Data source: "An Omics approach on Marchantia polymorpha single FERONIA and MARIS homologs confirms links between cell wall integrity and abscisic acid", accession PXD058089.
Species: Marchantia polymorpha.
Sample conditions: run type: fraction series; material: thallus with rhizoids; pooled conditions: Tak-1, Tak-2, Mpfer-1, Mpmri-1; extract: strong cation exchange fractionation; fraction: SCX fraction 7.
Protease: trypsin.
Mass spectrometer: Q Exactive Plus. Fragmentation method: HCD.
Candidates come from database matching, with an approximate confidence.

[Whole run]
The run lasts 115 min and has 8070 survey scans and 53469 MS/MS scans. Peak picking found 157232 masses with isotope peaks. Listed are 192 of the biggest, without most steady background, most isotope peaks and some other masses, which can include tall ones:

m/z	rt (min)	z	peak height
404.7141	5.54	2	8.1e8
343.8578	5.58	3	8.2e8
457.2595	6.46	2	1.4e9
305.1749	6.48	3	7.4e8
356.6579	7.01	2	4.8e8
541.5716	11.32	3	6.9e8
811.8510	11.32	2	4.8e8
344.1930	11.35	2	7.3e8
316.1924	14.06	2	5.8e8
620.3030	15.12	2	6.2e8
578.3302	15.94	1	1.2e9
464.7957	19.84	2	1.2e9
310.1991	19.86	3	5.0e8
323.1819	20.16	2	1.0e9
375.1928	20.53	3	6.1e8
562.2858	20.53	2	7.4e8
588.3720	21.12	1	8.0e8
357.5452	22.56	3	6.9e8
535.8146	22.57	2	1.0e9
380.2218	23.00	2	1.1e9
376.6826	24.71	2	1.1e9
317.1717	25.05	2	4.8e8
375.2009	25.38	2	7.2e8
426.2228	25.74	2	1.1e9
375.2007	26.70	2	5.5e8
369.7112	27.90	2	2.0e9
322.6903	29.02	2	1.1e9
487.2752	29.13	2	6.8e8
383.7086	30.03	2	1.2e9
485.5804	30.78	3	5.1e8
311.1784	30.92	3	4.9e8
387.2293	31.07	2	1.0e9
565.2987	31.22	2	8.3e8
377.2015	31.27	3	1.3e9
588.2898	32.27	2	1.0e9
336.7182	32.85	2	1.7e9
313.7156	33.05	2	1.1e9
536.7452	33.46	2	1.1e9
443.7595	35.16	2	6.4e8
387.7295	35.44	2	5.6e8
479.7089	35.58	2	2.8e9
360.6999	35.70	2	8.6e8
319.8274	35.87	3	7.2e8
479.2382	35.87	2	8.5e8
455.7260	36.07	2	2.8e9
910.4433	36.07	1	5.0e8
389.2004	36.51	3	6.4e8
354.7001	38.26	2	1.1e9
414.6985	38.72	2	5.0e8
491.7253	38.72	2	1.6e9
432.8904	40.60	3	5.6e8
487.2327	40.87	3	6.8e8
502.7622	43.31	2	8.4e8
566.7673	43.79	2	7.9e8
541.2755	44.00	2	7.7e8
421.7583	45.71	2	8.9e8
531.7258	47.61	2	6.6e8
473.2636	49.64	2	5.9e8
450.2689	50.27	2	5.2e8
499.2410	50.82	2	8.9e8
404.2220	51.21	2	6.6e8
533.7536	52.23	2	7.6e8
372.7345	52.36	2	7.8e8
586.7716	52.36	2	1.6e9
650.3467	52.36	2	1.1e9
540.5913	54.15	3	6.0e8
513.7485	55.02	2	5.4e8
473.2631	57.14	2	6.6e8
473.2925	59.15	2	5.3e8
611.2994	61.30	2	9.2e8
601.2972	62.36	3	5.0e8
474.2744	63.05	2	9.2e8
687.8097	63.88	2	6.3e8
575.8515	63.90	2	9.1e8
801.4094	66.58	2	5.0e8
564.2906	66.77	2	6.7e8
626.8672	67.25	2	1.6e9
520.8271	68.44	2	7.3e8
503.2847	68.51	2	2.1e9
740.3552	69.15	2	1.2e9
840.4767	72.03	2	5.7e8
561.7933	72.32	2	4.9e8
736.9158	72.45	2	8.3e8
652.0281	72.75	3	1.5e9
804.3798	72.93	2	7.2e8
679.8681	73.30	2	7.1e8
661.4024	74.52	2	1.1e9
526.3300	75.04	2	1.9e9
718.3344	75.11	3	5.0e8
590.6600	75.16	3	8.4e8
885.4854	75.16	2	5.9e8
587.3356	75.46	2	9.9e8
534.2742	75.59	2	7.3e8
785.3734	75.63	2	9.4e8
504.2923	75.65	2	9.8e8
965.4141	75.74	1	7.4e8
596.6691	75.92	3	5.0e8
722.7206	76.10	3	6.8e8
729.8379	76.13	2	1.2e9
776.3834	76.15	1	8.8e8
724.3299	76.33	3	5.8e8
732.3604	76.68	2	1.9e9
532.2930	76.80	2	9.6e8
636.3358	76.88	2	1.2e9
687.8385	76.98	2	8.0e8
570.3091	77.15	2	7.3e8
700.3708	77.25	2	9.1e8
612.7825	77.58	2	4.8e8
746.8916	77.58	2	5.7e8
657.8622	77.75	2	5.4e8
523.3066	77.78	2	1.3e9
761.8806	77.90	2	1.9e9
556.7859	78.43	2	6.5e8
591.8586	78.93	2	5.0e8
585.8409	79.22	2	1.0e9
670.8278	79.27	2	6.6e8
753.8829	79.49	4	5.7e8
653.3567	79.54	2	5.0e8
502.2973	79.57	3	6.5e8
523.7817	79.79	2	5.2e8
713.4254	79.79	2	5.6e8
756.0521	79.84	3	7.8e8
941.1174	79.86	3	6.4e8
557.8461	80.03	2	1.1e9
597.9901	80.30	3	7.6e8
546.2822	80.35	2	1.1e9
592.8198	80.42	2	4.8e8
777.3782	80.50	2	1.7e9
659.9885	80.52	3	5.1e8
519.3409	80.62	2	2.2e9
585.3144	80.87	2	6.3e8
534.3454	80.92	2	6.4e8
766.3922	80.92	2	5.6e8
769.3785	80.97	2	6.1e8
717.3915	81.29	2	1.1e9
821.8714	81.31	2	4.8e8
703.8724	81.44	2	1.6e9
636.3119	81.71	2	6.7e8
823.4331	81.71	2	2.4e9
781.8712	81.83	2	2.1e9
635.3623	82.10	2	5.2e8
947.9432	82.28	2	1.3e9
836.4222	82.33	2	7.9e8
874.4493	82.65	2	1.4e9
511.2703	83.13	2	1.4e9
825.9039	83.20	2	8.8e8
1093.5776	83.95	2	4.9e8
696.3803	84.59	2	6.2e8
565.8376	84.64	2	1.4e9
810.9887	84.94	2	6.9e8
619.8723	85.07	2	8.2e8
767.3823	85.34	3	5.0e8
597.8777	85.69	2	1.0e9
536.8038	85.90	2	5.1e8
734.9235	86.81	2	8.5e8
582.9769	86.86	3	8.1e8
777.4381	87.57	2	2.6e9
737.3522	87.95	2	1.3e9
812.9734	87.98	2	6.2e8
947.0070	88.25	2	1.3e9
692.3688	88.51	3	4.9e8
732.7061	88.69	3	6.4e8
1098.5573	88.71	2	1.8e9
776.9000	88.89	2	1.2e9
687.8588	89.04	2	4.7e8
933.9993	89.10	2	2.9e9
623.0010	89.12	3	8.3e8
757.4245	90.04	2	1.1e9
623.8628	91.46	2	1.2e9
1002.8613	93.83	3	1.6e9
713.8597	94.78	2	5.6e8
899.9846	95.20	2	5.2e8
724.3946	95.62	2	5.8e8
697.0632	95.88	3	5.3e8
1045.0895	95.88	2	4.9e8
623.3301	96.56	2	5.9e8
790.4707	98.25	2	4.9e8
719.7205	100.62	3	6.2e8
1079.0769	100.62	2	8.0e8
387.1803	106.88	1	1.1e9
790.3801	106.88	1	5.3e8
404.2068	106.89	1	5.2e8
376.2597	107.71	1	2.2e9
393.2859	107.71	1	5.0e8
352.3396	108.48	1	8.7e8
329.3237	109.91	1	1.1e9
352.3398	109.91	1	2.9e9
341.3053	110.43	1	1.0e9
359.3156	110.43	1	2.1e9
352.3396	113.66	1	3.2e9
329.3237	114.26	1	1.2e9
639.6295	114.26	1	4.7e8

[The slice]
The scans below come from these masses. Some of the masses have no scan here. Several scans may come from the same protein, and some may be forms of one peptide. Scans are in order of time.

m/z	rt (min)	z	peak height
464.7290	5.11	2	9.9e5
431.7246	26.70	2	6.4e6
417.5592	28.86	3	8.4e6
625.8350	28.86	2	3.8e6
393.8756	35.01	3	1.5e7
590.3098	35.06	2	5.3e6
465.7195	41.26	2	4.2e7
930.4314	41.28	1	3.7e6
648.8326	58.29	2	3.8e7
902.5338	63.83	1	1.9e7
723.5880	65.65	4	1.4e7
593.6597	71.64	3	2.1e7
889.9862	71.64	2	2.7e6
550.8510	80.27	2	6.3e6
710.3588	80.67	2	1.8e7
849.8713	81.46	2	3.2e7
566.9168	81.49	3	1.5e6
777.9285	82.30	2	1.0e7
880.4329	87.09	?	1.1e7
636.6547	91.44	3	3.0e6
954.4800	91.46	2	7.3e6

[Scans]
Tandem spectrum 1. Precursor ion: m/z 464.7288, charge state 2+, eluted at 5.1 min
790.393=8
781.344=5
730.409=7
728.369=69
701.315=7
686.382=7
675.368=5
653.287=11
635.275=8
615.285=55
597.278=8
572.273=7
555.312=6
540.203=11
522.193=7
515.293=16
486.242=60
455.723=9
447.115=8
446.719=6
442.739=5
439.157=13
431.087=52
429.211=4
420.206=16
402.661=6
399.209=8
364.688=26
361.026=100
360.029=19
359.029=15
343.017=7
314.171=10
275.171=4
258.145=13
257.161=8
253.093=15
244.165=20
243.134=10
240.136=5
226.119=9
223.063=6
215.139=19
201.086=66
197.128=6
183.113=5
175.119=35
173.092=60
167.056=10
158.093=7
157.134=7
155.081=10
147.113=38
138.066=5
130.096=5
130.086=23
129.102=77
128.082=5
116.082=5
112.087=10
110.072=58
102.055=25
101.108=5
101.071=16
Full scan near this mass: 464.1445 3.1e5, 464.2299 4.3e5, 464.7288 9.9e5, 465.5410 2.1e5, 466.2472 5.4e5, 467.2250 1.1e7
Ranking:
1. AELESSHR: 0.95
From: DNA primase (Mp_1g25150, A0AAF6AU37)
Peak assignments: 102.06 E immonium; 110.07 H immonium; 112.09 R-NH3 immonium; 158.09 y1-NH3; 173.09 a2; 175.12 y1; 201.09 b2; 215.14 internal-EL-CO; 243.13 internal-EL; 314.17 b3; 364.69 y6++; 399.21 y3; 420.21 y7-H2O++; 429.21 y7++; 455.72 parent-H2O++; 486.24 y4; 597.28 y5-H2O; 615.29 y5; 728.37 y6

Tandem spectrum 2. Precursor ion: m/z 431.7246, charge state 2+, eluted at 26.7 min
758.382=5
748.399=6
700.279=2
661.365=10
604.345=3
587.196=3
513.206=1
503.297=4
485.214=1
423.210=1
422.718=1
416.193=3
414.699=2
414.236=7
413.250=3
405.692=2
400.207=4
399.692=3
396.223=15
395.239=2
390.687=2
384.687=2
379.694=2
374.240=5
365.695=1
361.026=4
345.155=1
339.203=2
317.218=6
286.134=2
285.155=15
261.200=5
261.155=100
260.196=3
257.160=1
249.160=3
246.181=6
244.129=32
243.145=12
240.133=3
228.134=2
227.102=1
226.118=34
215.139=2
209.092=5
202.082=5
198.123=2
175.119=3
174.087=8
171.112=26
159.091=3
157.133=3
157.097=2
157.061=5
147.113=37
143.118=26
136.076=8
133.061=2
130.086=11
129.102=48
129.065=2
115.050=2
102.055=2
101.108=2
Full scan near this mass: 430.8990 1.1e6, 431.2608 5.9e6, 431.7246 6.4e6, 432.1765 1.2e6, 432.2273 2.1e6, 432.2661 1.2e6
Ranking:
1. NSGTWAVK: 0.99
From: Saccharopine dehydrogenase NADP binding domain-containing protein (AXG93_3911s1550, A0A176W4K9)
Peak assignments: 101.11 K immonium; 129.10 y1-H2O; 130.09 y1-NH3; 147.11 y1; 159.09 W immonium; 174.09 a2; 202.08 b2; 246.18 y2; 317.22 y3; 365.70 y7-H2O++; 422.72 parent-H2O++; 423.21 parent-NH3++; 503.30 y4; 604.35 y5; 661.37 y6; 748.40 y7

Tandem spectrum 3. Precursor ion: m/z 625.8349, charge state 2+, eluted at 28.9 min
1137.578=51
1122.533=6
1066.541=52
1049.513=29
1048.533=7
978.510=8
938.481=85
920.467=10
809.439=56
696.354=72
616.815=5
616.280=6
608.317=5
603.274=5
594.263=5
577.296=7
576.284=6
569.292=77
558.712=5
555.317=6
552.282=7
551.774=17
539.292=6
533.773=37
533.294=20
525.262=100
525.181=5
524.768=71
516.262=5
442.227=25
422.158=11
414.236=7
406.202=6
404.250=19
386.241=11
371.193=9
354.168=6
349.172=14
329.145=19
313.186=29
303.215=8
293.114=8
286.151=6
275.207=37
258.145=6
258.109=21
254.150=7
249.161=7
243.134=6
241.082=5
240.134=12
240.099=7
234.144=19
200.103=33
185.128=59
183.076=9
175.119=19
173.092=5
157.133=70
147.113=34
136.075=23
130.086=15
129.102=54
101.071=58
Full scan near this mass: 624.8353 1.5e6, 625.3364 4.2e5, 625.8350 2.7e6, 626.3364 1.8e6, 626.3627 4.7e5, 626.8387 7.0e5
Ranking:
1. IAQEIYEEKK: 0.99
From: NADH:ubiquinone oxidoreductase-like 20kDa subunit domain-containing protein (Mp_zg00990, A0A679DYI6)
Peak assignments: 101.07 Q immonium; 129.10 y1-H2O; 130.09 y1-NH3; 136.08 Y immonium; 147.11 y1; 157.13 a2; 185.13 b2; 200.10 internal-AQ; 240.10 internal-QE-H2O; 240.13 internal-EK-H2O; 243.13 internal-EI; 258.11 internal-QE; 258.15 internal-EK; 275.21 y2; 293.11 internal-YE; 313.19 b3; 329.15 internal-AQE; 371.19 internal-QEI; 386.24 y3-H2O; 404.25 y3; 414.24 a4; 422.16 internal-YEE; 442.23 b4; 516.26 y4-NH3; 524.77 y8-H2O++; 525.26 y8-NH3++; 533.29 y4; 533.77 y8++; 555.32 b5; 569.29 y9++; 696.35 y5; 809.44 y6; 920.47 y7-H2O; 938.48 y7; 1048.53 y8-H2O; 1049.51 y8-NH3; 1066.54 y8; 1137.58 y9

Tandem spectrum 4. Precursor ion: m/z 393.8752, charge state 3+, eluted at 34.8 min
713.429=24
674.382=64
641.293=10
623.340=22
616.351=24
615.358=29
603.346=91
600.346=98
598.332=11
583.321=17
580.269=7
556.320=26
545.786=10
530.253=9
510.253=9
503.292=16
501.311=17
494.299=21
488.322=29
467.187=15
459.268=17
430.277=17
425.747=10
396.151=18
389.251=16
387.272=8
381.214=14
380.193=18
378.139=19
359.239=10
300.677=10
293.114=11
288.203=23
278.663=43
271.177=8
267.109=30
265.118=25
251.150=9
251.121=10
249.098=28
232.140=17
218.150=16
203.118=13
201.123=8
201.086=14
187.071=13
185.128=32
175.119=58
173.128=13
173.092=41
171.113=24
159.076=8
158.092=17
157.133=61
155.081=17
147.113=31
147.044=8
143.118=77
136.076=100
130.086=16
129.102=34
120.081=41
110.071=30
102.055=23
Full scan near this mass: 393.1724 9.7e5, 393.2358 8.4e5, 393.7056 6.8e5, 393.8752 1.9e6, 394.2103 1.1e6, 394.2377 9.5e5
Ranking:
1. AEEHLPNTLR: 0.99
From: glutamate--tRNA ligase (AXG93_1923s1220, A0A176VFJ1)
Peak assignments: 102.06 E immonium; 110.07 H immonium; 158.09 y1-NH3; 173.09 a2; 175.12 y1; 201.09 b2; 271.18 y2-NH3; 288.20 y2; 300.68 y5++; 378.14 internal-EEH-H2O; 380.19 internal-EHL; 389.25 y3; 396.15 internal-EEH; 425.75 y7++; 467.19 b4; 503.29 y4; 545.79 y9-H2O++; 580.27 b5; 583.32 y5-NH3; 600.35 y5; 713.43 y6

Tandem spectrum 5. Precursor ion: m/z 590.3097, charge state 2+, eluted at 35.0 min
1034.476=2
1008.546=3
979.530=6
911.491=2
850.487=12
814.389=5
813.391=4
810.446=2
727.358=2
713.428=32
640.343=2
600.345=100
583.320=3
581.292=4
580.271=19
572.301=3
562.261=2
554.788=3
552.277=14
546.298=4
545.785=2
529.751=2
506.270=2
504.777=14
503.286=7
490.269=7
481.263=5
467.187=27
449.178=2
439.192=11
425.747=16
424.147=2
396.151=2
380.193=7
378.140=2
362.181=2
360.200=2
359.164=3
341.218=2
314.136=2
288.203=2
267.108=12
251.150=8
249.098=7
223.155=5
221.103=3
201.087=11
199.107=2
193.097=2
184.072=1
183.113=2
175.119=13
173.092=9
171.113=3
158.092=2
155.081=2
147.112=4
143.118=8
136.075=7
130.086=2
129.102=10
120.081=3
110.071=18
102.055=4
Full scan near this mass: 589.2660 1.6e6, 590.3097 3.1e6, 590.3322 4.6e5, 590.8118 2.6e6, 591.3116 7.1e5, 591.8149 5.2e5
Same neutral mass as scan 4, at another charge and at about the same time. Shared peaks include that scan's b2, b4, b5, y1, y2, y5, y6 and y7++.
Ranking:
1. AEEHLPNTLR: 0.99
From: glutamate--tRNA ligase (AXG93_1923s1220, A0A176VFJ1)
Peak assignments: 102.06 E immonium; 110.07 H immonium; 158.09 y1-NH3; 173.09 a2; 175.12 y1; 201.09 b2; 223.16 internal-HL-CO; 249.10 internal-EH-H2O; 251.15 internal-HL; 267.11 internal-EH; 288.20 y2; 362.18 internal-EHL-H2O; 378.14 internal-EEH-H2O; 380.19 internal-EHL; 396.15 internal-EEH; 425.75 y7++; 439.19 a4; 449.18 b4-H2O; 467.19 b4; 481.26 y8-H2O++; 490.27 y8++; 545.79 y9-H2O++; 552.28 a5; 554.79 y9++; 562.26 b5-H2O; 580.27 b5; 583.32 y5-NH3; 600.35 y5; 713.43 y6; 850.49 y7; 979.53 y8

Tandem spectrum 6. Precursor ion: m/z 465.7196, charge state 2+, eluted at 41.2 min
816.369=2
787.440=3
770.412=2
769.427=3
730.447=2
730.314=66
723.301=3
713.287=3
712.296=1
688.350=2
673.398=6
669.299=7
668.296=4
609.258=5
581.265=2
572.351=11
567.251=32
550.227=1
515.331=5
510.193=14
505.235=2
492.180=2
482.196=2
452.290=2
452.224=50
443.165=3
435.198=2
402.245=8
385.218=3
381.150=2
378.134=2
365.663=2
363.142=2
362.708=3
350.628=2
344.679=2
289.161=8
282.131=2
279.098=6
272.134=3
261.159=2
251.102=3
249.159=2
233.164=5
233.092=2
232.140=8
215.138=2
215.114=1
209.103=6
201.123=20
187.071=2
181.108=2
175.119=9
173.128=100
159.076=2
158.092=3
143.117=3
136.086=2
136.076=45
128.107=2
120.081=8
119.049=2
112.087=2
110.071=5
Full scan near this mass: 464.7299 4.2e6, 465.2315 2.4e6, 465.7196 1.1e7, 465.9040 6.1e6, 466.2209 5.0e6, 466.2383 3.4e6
Ranking:
1. SLYDYGGR: 0.99
From: GDSL esterase/lipase (AXG93_3891s1080, A0A176WNF7)
Peak assignments: 112.09 R-NH3 immonium; 136.08 Y immonium; 158.09 y1-NH3; 173.13 a2; 175.12 y1; 201.12 b2; 215.11 y2-NH3; 232.14 y2; 251.10 internal-YD-CO; 272.13 y3-NH3; 279.10 internal-YD; 289.16 y3; 365.66 y6++; 435.20 y4-NH3; 452.22 y4; 550.23 y5-NH3; 567.25 y5; 713.29 y6-NH3; 730.31 y6

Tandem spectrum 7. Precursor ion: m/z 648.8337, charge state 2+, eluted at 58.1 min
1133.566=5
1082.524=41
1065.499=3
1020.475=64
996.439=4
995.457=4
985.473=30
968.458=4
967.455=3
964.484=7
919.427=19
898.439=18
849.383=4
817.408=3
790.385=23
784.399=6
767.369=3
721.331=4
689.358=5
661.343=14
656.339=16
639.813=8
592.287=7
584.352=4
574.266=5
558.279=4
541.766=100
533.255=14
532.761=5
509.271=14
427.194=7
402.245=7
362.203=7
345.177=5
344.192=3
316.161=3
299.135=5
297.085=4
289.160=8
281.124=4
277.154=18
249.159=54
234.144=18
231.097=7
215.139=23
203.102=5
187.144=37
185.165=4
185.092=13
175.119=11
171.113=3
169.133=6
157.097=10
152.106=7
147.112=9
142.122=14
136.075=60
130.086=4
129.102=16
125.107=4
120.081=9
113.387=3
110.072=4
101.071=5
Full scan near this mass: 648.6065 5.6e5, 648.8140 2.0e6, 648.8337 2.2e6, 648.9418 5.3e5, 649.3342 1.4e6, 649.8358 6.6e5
Ranking:
1. LTPSNQFFQSK: 0.99
From: NADH:ubiquinone oxidoreductase-like 20kDa subunit domain-containing protein (Mp_zg00990, A0A679DYI6)
Peak assignments: 101.07 Q immonium; 120.08 F immonium; 129.10 y1-H2O; 130.09 y1-NH3; 147.11 y1; 157.10 internal-PS-CO; 185.09 internal-PS; 187.14 a2; 215.14 b2; 234.14 y2; 281.12 internal-PSN-H2O; 299.14 internal-PSN; 344.19 y3-H2O; 345.18 y3-NH3; 362.20 y3; 427.19 internal-PSNQ; 509.27 y4; 532.76 y9-H2O++; 533.26 y9-NH3++; 541.77 y9++; 592.29 y10++; 656.34 y5; 721.33 internal-PSNQFF; 767.37 y6-NH3; 784.40 y6; 898.44 y7; 967.46 y8-H2O; 985.47 y8; 1065.50 y9-NH3; 1082.52 y9
Looks chimeric with: YLTEEQMLNR (2+), giving 175.12 y1; 277.15 b2; 289.16 y2; 402.25 y3; 661.34 y5; 790.39 y6; 919.43 y7; 1020.48 y8; 1133.57 y9

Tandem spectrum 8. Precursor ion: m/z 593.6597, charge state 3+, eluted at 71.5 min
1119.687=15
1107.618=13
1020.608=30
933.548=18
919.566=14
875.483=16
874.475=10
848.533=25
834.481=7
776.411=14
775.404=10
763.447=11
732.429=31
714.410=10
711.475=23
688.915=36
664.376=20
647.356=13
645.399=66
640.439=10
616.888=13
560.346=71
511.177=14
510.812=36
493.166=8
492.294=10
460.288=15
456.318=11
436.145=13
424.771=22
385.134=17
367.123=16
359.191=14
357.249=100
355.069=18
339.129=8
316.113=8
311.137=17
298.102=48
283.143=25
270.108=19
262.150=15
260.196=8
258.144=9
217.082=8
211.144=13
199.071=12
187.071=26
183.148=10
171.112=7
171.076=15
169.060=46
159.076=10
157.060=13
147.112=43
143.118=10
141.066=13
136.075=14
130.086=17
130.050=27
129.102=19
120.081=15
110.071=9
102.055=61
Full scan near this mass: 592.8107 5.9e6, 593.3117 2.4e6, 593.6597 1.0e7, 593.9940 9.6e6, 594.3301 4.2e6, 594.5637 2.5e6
Ranking:
1. EGESSGIVTAHAALVPLK: 0.99
From: glutamate--tRNA ligase (AXG93_1923s1220, A0A176VFJ1)
Peak assignments: 102.06 a1; 110.07 H immonium; 129.10 y1-H2O; 130.09 y1-NH3; 143.12 internal-GI-CO; 147.11 y1; 159.08 a2; 169.06 b2-H2O; 171.11 internal-GI; 183.15 internal-PL-CO; 187.07 b2; 199.07 internal-ES-H2O; 211.14 internal-PL; 217.08 internal-ES; 258.14 internal-SGI; 260.20 y2; 298.10 b3-H2O; 316.11 b3; 357.25 y3; 385.13 b4-H2O; 424.77 y8++; 456.32 y4; 460.29 y9++; 510.81 y10++; 560.35 y11++; 616.89 y12++; 640.44 y6; 645.40 y13++; 688.92 y14++; 711.48 y7; 732.43 y15++; 848.53 y8; 919.57 y9; 1020.61 y10; 1119.69 y11

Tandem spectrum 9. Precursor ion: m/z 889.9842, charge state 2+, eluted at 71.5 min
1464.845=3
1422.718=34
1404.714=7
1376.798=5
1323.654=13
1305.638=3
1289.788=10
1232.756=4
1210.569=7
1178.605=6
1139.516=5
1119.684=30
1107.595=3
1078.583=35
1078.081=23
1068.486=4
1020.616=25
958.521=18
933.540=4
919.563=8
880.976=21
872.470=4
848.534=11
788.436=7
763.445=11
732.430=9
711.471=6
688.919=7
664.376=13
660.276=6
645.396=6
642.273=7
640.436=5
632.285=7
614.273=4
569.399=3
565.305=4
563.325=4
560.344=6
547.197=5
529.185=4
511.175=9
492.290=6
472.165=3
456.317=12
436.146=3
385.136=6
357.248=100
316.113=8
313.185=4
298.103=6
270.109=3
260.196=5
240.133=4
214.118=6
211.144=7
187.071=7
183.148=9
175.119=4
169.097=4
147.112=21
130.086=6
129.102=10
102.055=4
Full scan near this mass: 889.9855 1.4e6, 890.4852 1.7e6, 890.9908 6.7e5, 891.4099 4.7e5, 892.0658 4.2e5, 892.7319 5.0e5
Same neutral mass as scan 8, in a different charge state and at about the same time. The peaks in common include that scan's y8, y9, y10, y11, y11++, y13++, y14++ and y15++.
Ranking:
1. EGESSGIVTAHAALVPLK: 0.99
From: glutamate--tRNA ligase (AXG93_1923s1220, A0A176VFJ1)
Peak assignments: 102.06 a1; 129.10 y1-H2O; 130.09 y1-NH3; 147.11 y1; 183.15 internal-PL-CO; 187.07 b2; 211.14 internal-PL; 260.20 y2; 298.10 b3-H2O; 316.11 b3; 357.25 y3; 385.14 b4-H2O; 456.32 y4; 472.17 b5-H2O; 529.19 b6-H2O; 547.20 b6; 560.34 y11++; 569.40 y5; 632.29 a7; 640.44 y6; 642.27 b7-H2O; 645.40 y13++; 660.28 b7; 688.92 y14++; 711.47 y7; 732.43 y15++; 788.44 y16-NH3++; 848.53 y8; 880.98 parent-H2O++; 919.56 y9; 1020.62 y10; 1068.49 b11; 1119.68 y11; 1210.57 b13; 1232.76 y12; 1289.79 y13; 1305.64 b14-H2O; 1323.65 b14; 1404.71 b15-H2O; 1422.72 b15

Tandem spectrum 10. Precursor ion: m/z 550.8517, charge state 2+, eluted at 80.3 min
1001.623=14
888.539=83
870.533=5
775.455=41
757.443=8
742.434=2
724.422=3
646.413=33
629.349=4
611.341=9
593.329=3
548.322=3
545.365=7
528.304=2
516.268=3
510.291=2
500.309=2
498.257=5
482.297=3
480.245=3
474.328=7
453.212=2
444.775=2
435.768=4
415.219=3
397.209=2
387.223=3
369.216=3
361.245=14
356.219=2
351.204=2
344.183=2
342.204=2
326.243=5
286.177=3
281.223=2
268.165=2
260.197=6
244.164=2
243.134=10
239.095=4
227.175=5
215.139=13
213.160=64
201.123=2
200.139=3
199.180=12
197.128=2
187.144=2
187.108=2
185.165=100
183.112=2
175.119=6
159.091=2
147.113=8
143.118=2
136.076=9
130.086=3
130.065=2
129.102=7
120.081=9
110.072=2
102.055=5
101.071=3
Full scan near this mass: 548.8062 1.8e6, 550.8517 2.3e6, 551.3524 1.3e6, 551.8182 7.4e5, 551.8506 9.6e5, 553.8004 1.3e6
Ranking:
1. VLLETALTLK: 0.99
From: NADH:ubiquinone oxidoreductase-like 20kDa subunit domain-containing protein (Mp_zg00990, A0A679DYI6)
Peak assignments: 102.06 E immonium; 129.10 y1-H2O; 130.09 y1-NH3; 147.11 y1; 185.17 a2; 187.14 internal-LT-CO; 197.13 internal-LT-H2O; 199.18 internal-LL-CO; 213.16 b2; 215.14 internal-LT; 227.18 internal-LL; 243.13 internal-LE; 260.20 y2; 268.17 internal-TAL-H2O; 286.18 internal-TAL; 326.24 b3; 344.18 internal-LET; 356.22 internal-LLE; 361.25 y3; 387.22 internal-TALT; 415.22 internal-LETA; 435.77 y8-H2O++; 444.78 y8++; 474.33 y4; 545.37 y5; 646.41 y6; 757.44 y7-H2O; 775.46 y7; 870.53 y8-H2O; 888.54 y8; 1001.62 y9

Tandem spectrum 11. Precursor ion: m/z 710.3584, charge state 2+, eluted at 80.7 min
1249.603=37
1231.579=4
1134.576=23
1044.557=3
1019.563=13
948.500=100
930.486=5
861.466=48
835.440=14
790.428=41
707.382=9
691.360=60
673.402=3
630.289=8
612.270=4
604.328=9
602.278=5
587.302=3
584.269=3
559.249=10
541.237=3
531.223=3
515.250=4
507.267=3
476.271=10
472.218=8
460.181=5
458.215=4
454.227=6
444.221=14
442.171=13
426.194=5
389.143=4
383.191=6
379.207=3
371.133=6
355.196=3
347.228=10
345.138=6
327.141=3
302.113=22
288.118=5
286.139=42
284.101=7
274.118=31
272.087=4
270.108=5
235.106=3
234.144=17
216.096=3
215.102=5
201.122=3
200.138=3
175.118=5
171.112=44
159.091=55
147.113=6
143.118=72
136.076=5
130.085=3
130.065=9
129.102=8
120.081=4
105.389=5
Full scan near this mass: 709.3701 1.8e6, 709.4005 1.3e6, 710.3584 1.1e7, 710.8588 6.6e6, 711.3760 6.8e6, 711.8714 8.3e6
Ranking:
1. AVDWSAVSQELSK: 0.99
From: glutamate--tRNA ligase (AXG93_1923s1220, A0A176VFJ1)
Peak assignments: 129.10 y1-H2O; 130.09 y1-NH3; 143.12 a2; 147.11 y1; 159.09 W immonium; 171.11 b2; 201.12 internal-LS; 215.10 internal-VD; 216.10 internal-SQ; 234.14 y2; 274.12 internal-WS; 286.14 b3; 302.11 internal-DW; 345.14 internal-SQE; 347.23 y3; 371.13 internal-DWS-H2O; 389.14 internal-DWS; 444.22 a4; 460.18 internal-DWSA; 472.22 b4; 476.27 y4; 541.24 b5-H2O; 559.25 b5; 587.30 y5-NH3; 604.33 y5; 630.29 b6; 691.36 y6; 790.43 y7; 861.47 y8; 930.49 y9-H2O; 948.50 y9; 1134.58 y10; 1249.60 y11
Looks chimeric with: EGTLALQSLQFGR (2+), giving 175.12 y1; 288.12 b3; 379.21 y3; 507.27 y4; 707.38 y6; 835.44 y7; 1019.56 y9

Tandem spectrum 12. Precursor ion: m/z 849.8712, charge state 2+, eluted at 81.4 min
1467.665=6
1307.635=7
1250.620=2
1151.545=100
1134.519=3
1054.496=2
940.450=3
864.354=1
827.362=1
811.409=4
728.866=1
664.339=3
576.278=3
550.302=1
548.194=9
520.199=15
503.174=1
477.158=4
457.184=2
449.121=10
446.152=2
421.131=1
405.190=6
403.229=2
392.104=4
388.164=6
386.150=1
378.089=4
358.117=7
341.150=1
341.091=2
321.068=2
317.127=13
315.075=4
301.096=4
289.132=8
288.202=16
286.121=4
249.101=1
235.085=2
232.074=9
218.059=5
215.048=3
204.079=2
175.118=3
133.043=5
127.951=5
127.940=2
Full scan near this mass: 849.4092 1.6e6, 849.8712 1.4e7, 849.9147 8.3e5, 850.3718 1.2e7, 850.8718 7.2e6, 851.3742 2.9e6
Ranking:
1. AC[+57.0215]C[+57.0215]GVPNEFNFDLR: 0.99
From: GDSL esterase/lipase (AXG93_3891s1080, A0A176WNF7)
Peak assignments: 133.04 C(cam) immonium; 175.12 y1; 204.08 a2; 218.06 internal-C[+57.0215]G; 232.07 b2; 288.20 y2; 317.13 internal-C[+57.0215]GV; 321.07 internal-C[+57.0215]C[+57.0215]; 378.09 internal-C[+57.0215]C[+57.0215]G; 392.10 b3; 403.23 y3; 477.16 internal-C[+57.0215]C[+57.0215]GV; 520.20 a5; 548.19 b5; 550.30 y4; 576.28 y9++; 664.34 y5; 811.41 y6; 940.45 y7; 1054.50 y8; 1134.52 y9-NH3; 1151.55 y9; 1250.62 y10; 1307.64 y11; 1467.67 y12

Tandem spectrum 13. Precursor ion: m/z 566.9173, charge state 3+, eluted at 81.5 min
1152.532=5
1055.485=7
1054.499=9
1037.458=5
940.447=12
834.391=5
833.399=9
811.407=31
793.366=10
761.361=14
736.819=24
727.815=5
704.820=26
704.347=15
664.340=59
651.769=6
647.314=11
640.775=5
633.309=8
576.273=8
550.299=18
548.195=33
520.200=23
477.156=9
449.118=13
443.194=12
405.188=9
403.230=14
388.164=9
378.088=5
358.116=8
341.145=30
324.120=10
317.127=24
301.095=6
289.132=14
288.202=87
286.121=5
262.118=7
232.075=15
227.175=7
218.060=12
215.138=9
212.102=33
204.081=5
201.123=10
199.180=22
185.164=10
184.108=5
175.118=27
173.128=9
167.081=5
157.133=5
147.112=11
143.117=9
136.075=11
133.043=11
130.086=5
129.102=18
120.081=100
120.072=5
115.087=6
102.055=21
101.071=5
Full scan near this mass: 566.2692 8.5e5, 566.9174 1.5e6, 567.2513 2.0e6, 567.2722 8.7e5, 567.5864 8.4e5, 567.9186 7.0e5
Same neutral mass as scan 12, in a different charge state and at about the same time. Recurring here: scan 12's y2, y3, y4, y5, y6, y7, y8 and y9++.
Ranking:
1. AC[+57.0215]C[+57.0215]GVPNEFNFDLR: 0.99
From: GDSL esterase/lipase (AXG93_3891s1080, A0A176WNF7)
Peak assignments: 102.06 E immonium; 120.08 F immonium; 133.04 C(cam) immonium; 175.12 y1; 184.11 internal-PN-CO; 204.08 a2; 212.10 internal-PN; 218.06 internal-C[+57.0215]G; 232.08 b2; 262.12 internal-FN; 288.20 y2; 317.13 internal-C[+57.0215]GV; 341.15 internal-PNE; 378.09 internal-C[+57.0215]C[+57.0215]G; 403.23 y3; 477.16 internal-C[+57.0215]C[+57.0215]GV; 520.20 a5; 548.20 b5; 550.30 y4; 576.27 y9++; 647.31 y5-NH3; 664.34 y5; 811.41 y6; 940.45 y7; 1037.46 y8-NH3; 1054.50 y8

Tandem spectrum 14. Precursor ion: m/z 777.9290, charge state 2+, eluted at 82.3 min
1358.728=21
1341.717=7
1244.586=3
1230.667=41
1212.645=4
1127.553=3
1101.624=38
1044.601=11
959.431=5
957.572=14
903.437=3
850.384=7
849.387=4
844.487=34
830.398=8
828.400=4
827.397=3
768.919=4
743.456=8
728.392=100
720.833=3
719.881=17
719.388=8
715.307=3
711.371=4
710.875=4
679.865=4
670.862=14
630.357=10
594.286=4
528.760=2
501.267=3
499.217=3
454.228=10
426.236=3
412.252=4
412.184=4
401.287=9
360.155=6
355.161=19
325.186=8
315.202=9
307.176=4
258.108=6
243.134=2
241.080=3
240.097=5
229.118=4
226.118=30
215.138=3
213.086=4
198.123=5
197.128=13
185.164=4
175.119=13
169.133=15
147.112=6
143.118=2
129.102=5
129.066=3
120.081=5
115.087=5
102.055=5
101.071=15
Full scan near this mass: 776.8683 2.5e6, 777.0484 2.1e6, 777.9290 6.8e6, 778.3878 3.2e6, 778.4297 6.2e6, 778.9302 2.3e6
Ranking:
1. VPQEGSITINDLIR: 0.99
From: glutamate--tRNA ligase (AXG93_1923s1220, A0A176VFJ1)
Peak assignments: 101.07 Q immonium; 102.06 E immonium; 169.13 a2; 175.12 y1; 197.13 b2; 198.12 internal-PQ-CO; 215.14 internal-IT; 226.12 internal-PQ; 229.12 internal-DL; 240.10 internal-QE-H2O; 258.11 internal-QE; 307.18 b3-H2O; 325.19 b3; 355.16 internal-PQE; 401.29 y3; 412.18 internal-PQEG; 426.24 a4; 454.23 b4; 499.22 internal-PQEGS; 630.36 y5; 670.86 y12-H2O++; 679.87 y12++; 711.37 b7; 719.39 y13-H2O++; 719.88 y13-NH3++; 728.39 y13++; 768.92 parent-H2O++; 844.49 y7; 957.57 y8; 1044.60 y9; 1101.62 y10; 1230.67 y11; 1358.73 y12

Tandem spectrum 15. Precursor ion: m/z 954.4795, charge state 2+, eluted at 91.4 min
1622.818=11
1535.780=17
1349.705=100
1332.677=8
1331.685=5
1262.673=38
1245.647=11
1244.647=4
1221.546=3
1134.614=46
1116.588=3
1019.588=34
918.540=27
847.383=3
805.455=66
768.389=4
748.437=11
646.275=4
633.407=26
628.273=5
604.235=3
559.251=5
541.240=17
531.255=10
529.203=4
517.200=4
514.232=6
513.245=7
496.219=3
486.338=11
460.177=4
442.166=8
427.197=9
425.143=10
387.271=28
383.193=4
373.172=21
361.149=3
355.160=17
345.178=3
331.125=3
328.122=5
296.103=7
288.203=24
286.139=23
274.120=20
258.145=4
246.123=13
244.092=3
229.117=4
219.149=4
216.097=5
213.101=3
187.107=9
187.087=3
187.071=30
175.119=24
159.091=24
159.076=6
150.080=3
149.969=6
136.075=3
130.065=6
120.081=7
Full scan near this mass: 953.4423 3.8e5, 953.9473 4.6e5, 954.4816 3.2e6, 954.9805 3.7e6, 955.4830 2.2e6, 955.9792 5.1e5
Ranking:
1. GEVSWSQDTLGDFVVLR: 0.99
From: glutamate--tRNA ligase (AXG93_1923s1220, A0A176VFJ1)
Peak assignments: 120.08 F immonium; 159.08 a2; 159.09 W immonium; 175.12 y1; 187.07 b2; 187.11 internal-VS; 216.10 internal-SQ; 229.12 internal-EV; 244.09 internal-QD; 246.12 internal-SW-CO; 258.15 a3; 274.12 internal-SW; 286.14 b3; 288.20 y2; 331.13 internal-SQD; 345.18 a4; 355.16 b4-H2O; 361.15 internal-SWS; 373.17 b4; 387.27 y3; 486.34 y4; 517.20 internal-WSQD; 531.26 a5; 541.24 b5-H2O; 559.25 b5; 628.27 b6-H2O; 633.41 y5; 748.44 y6; 768.39 y13++; 805.46 y7; 918.54 y8; 1019.59 y9; 1134.61 y10; 1245.65 y11-NH3; 1262.67 y11; 1331.69 y12-H2O; 1332.68 y12-NH3; 1349.71 y12; 1535.78 y13; 1622.82 y14

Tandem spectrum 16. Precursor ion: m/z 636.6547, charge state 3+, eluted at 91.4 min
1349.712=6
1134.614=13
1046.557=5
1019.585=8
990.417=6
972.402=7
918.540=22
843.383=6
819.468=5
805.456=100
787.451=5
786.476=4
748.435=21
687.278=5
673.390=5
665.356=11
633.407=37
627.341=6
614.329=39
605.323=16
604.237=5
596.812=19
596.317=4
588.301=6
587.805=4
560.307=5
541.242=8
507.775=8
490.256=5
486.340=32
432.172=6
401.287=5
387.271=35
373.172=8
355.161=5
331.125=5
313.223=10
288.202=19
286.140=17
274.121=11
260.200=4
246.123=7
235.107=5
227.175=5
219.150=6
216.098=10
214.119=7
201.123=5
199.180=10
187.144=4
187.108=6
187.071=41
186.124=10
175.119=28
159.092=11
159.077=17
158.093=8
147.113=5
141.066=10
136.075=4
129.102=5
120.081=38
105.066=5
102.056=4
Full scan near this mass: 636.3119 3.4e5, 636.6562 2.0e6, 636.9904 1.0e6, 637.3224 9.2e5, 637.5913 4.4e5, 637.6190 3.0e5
Same neutral mass as scan 15, in a different charge state and at about the same time. Shared peaks include scan 15's y4, y5, y6, y7, y8, y9, y10 and y12.
Ranking:
1. GEVSWSQDTLGDFVVLR: 0.99
From: glutamate--tRNA ligase (AXG93_1923s1220, A0A176VFJ1)
Peak assignments: 102.06 E immonium; 120.08 F immonium; 158.09 y1-NH3; 159.08 a2; 159.09 W immonium; 175.12 y1; 187.07 b2; 187.11 internal-VS; 216.10 internal-SQ; 246.12 internal-SW-CO; 274.12 internal-SW; 286.14 b3; 288.20 y2; 331.13 internal-SQD; 355.16 b4-H2O; 373.17 b4; 387.27 y3; 432.17 internal-SQDT; 486.34 y4; 541.24 b5-H2O; 633.41 y5; 748.44 y6; 787.45 y7-H2O; 805.46 y7; 918.54 y8; 972.40 b9-H2O; 990.42 b9; 1019.59 y9; 1134.61 y10; 1349.71 y12

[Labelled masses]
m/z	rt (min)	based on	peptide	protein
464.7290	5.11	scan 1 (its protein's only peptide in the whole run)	AELESSHR	DNA primase (A0AAF6AU37) (rests on one peptide)
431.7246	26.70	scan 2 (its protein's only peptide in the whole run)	NSGTWAVK	Saccharopine dehydrogenase NADP binding domain-containing protein (A0A176W4K9) (rests on one peptide)
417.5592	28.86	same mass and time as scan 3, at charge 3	IAQEIYEEKK	NADH:ubiquinone oxidoreductase-like 20kDa subunit domain-containing protein (A0A679DYI6)
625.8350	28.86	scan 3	IAQEIYEEKK	NADH:ubiquinone oxidoreductase-like 20kDa subunit domain-containing protein (A0A679DYI6)
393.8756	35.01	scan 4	AEEHLPNTLR	glutamate--tRNA ligase (A0A176VFJ1)
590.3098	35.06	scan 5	AEEHLPNTLR	glutamate--tRNA ligase (A0A176VFJ1)
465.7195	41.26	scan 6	SLYDYGGR	GDSL esterase/lipase (A0A176WNF7)
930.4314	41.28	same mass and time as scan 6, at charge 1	SLYDYGGR	GDSL esterase/lipase (A0A176WNF7)
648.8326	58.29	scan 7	LTPSNQFFQSK	NADH:ubiquinone oxidoreductase-like 20kDa subunit domain-containing protein (A0A679DYI6)
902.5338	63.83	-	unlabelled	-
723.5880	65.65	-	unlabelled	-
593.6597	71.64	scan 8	EGESSGIVTAHAALVPLK	glutamate--tRNA ligase (A0A176VFJ1)
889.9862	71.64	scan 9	EGESSGIVTAHAALVPLK	glutamate--tRNA ligase (A0A176VFJ1)
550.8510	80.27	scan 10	VLLETALTLK	NADH:ubiquinone oxidoreductase-like 20kDa subunit domain-containing protein (A0A679DYI6)
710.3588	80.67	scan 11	AVDWSAVSQELSK	glutamate--tRNA ligase (A0A176VFJ1)
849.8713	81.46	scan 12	AC[+57.0215]C[+57.0215]GVPNEFNFDLR	GDSL esterase/lipase (A0A176WNF7)
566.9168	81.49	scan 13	AC[+57.0215]C[+57.0215]GVPNEFNFDLR	GDSL esterase/lipase (A0A176WNF7)
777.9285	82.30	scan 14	VPQEGSITINDLIR	glutamate--tRNA ligase (A0A176VFJ1)
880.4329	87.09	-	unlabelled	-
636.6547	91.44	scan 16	GEVSWSQDTLGDFVVLR	glutamate--tRNA ligase (A0A176VFJ1)
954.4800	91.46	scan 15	GEVSWSQDTLGDFVVLR	glutamate--tRNA ligase (A0A176VFJ1)

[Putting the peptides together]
- Scans 3, 7 and 10: 3 peptides of NADH:ubiquinone oxidoreductase-like 20kDa subunit domain-containing protein (Mp_zg00990, A0A679DYI6). These scans cover residues 186-195, 221-231 and 236-245 of its 252 residues.
- Scans 4, 5, 8, 9, 11, 14, 15 and 16: 5 peptides of glutamate--tRNA ligase (AXG93_1923s1220, A0A176VFJ1). These scans cover residues 249-279, 305-314, 564-581 and 589-601 of its 611 residues.
- Scans 6, 12 and 13: 2 peptides of GDSL esterase/lipase (AXG93_3891s1080, A0A176WNF7). These scans cover residues 229-236 and 327-340 of its 407 residues.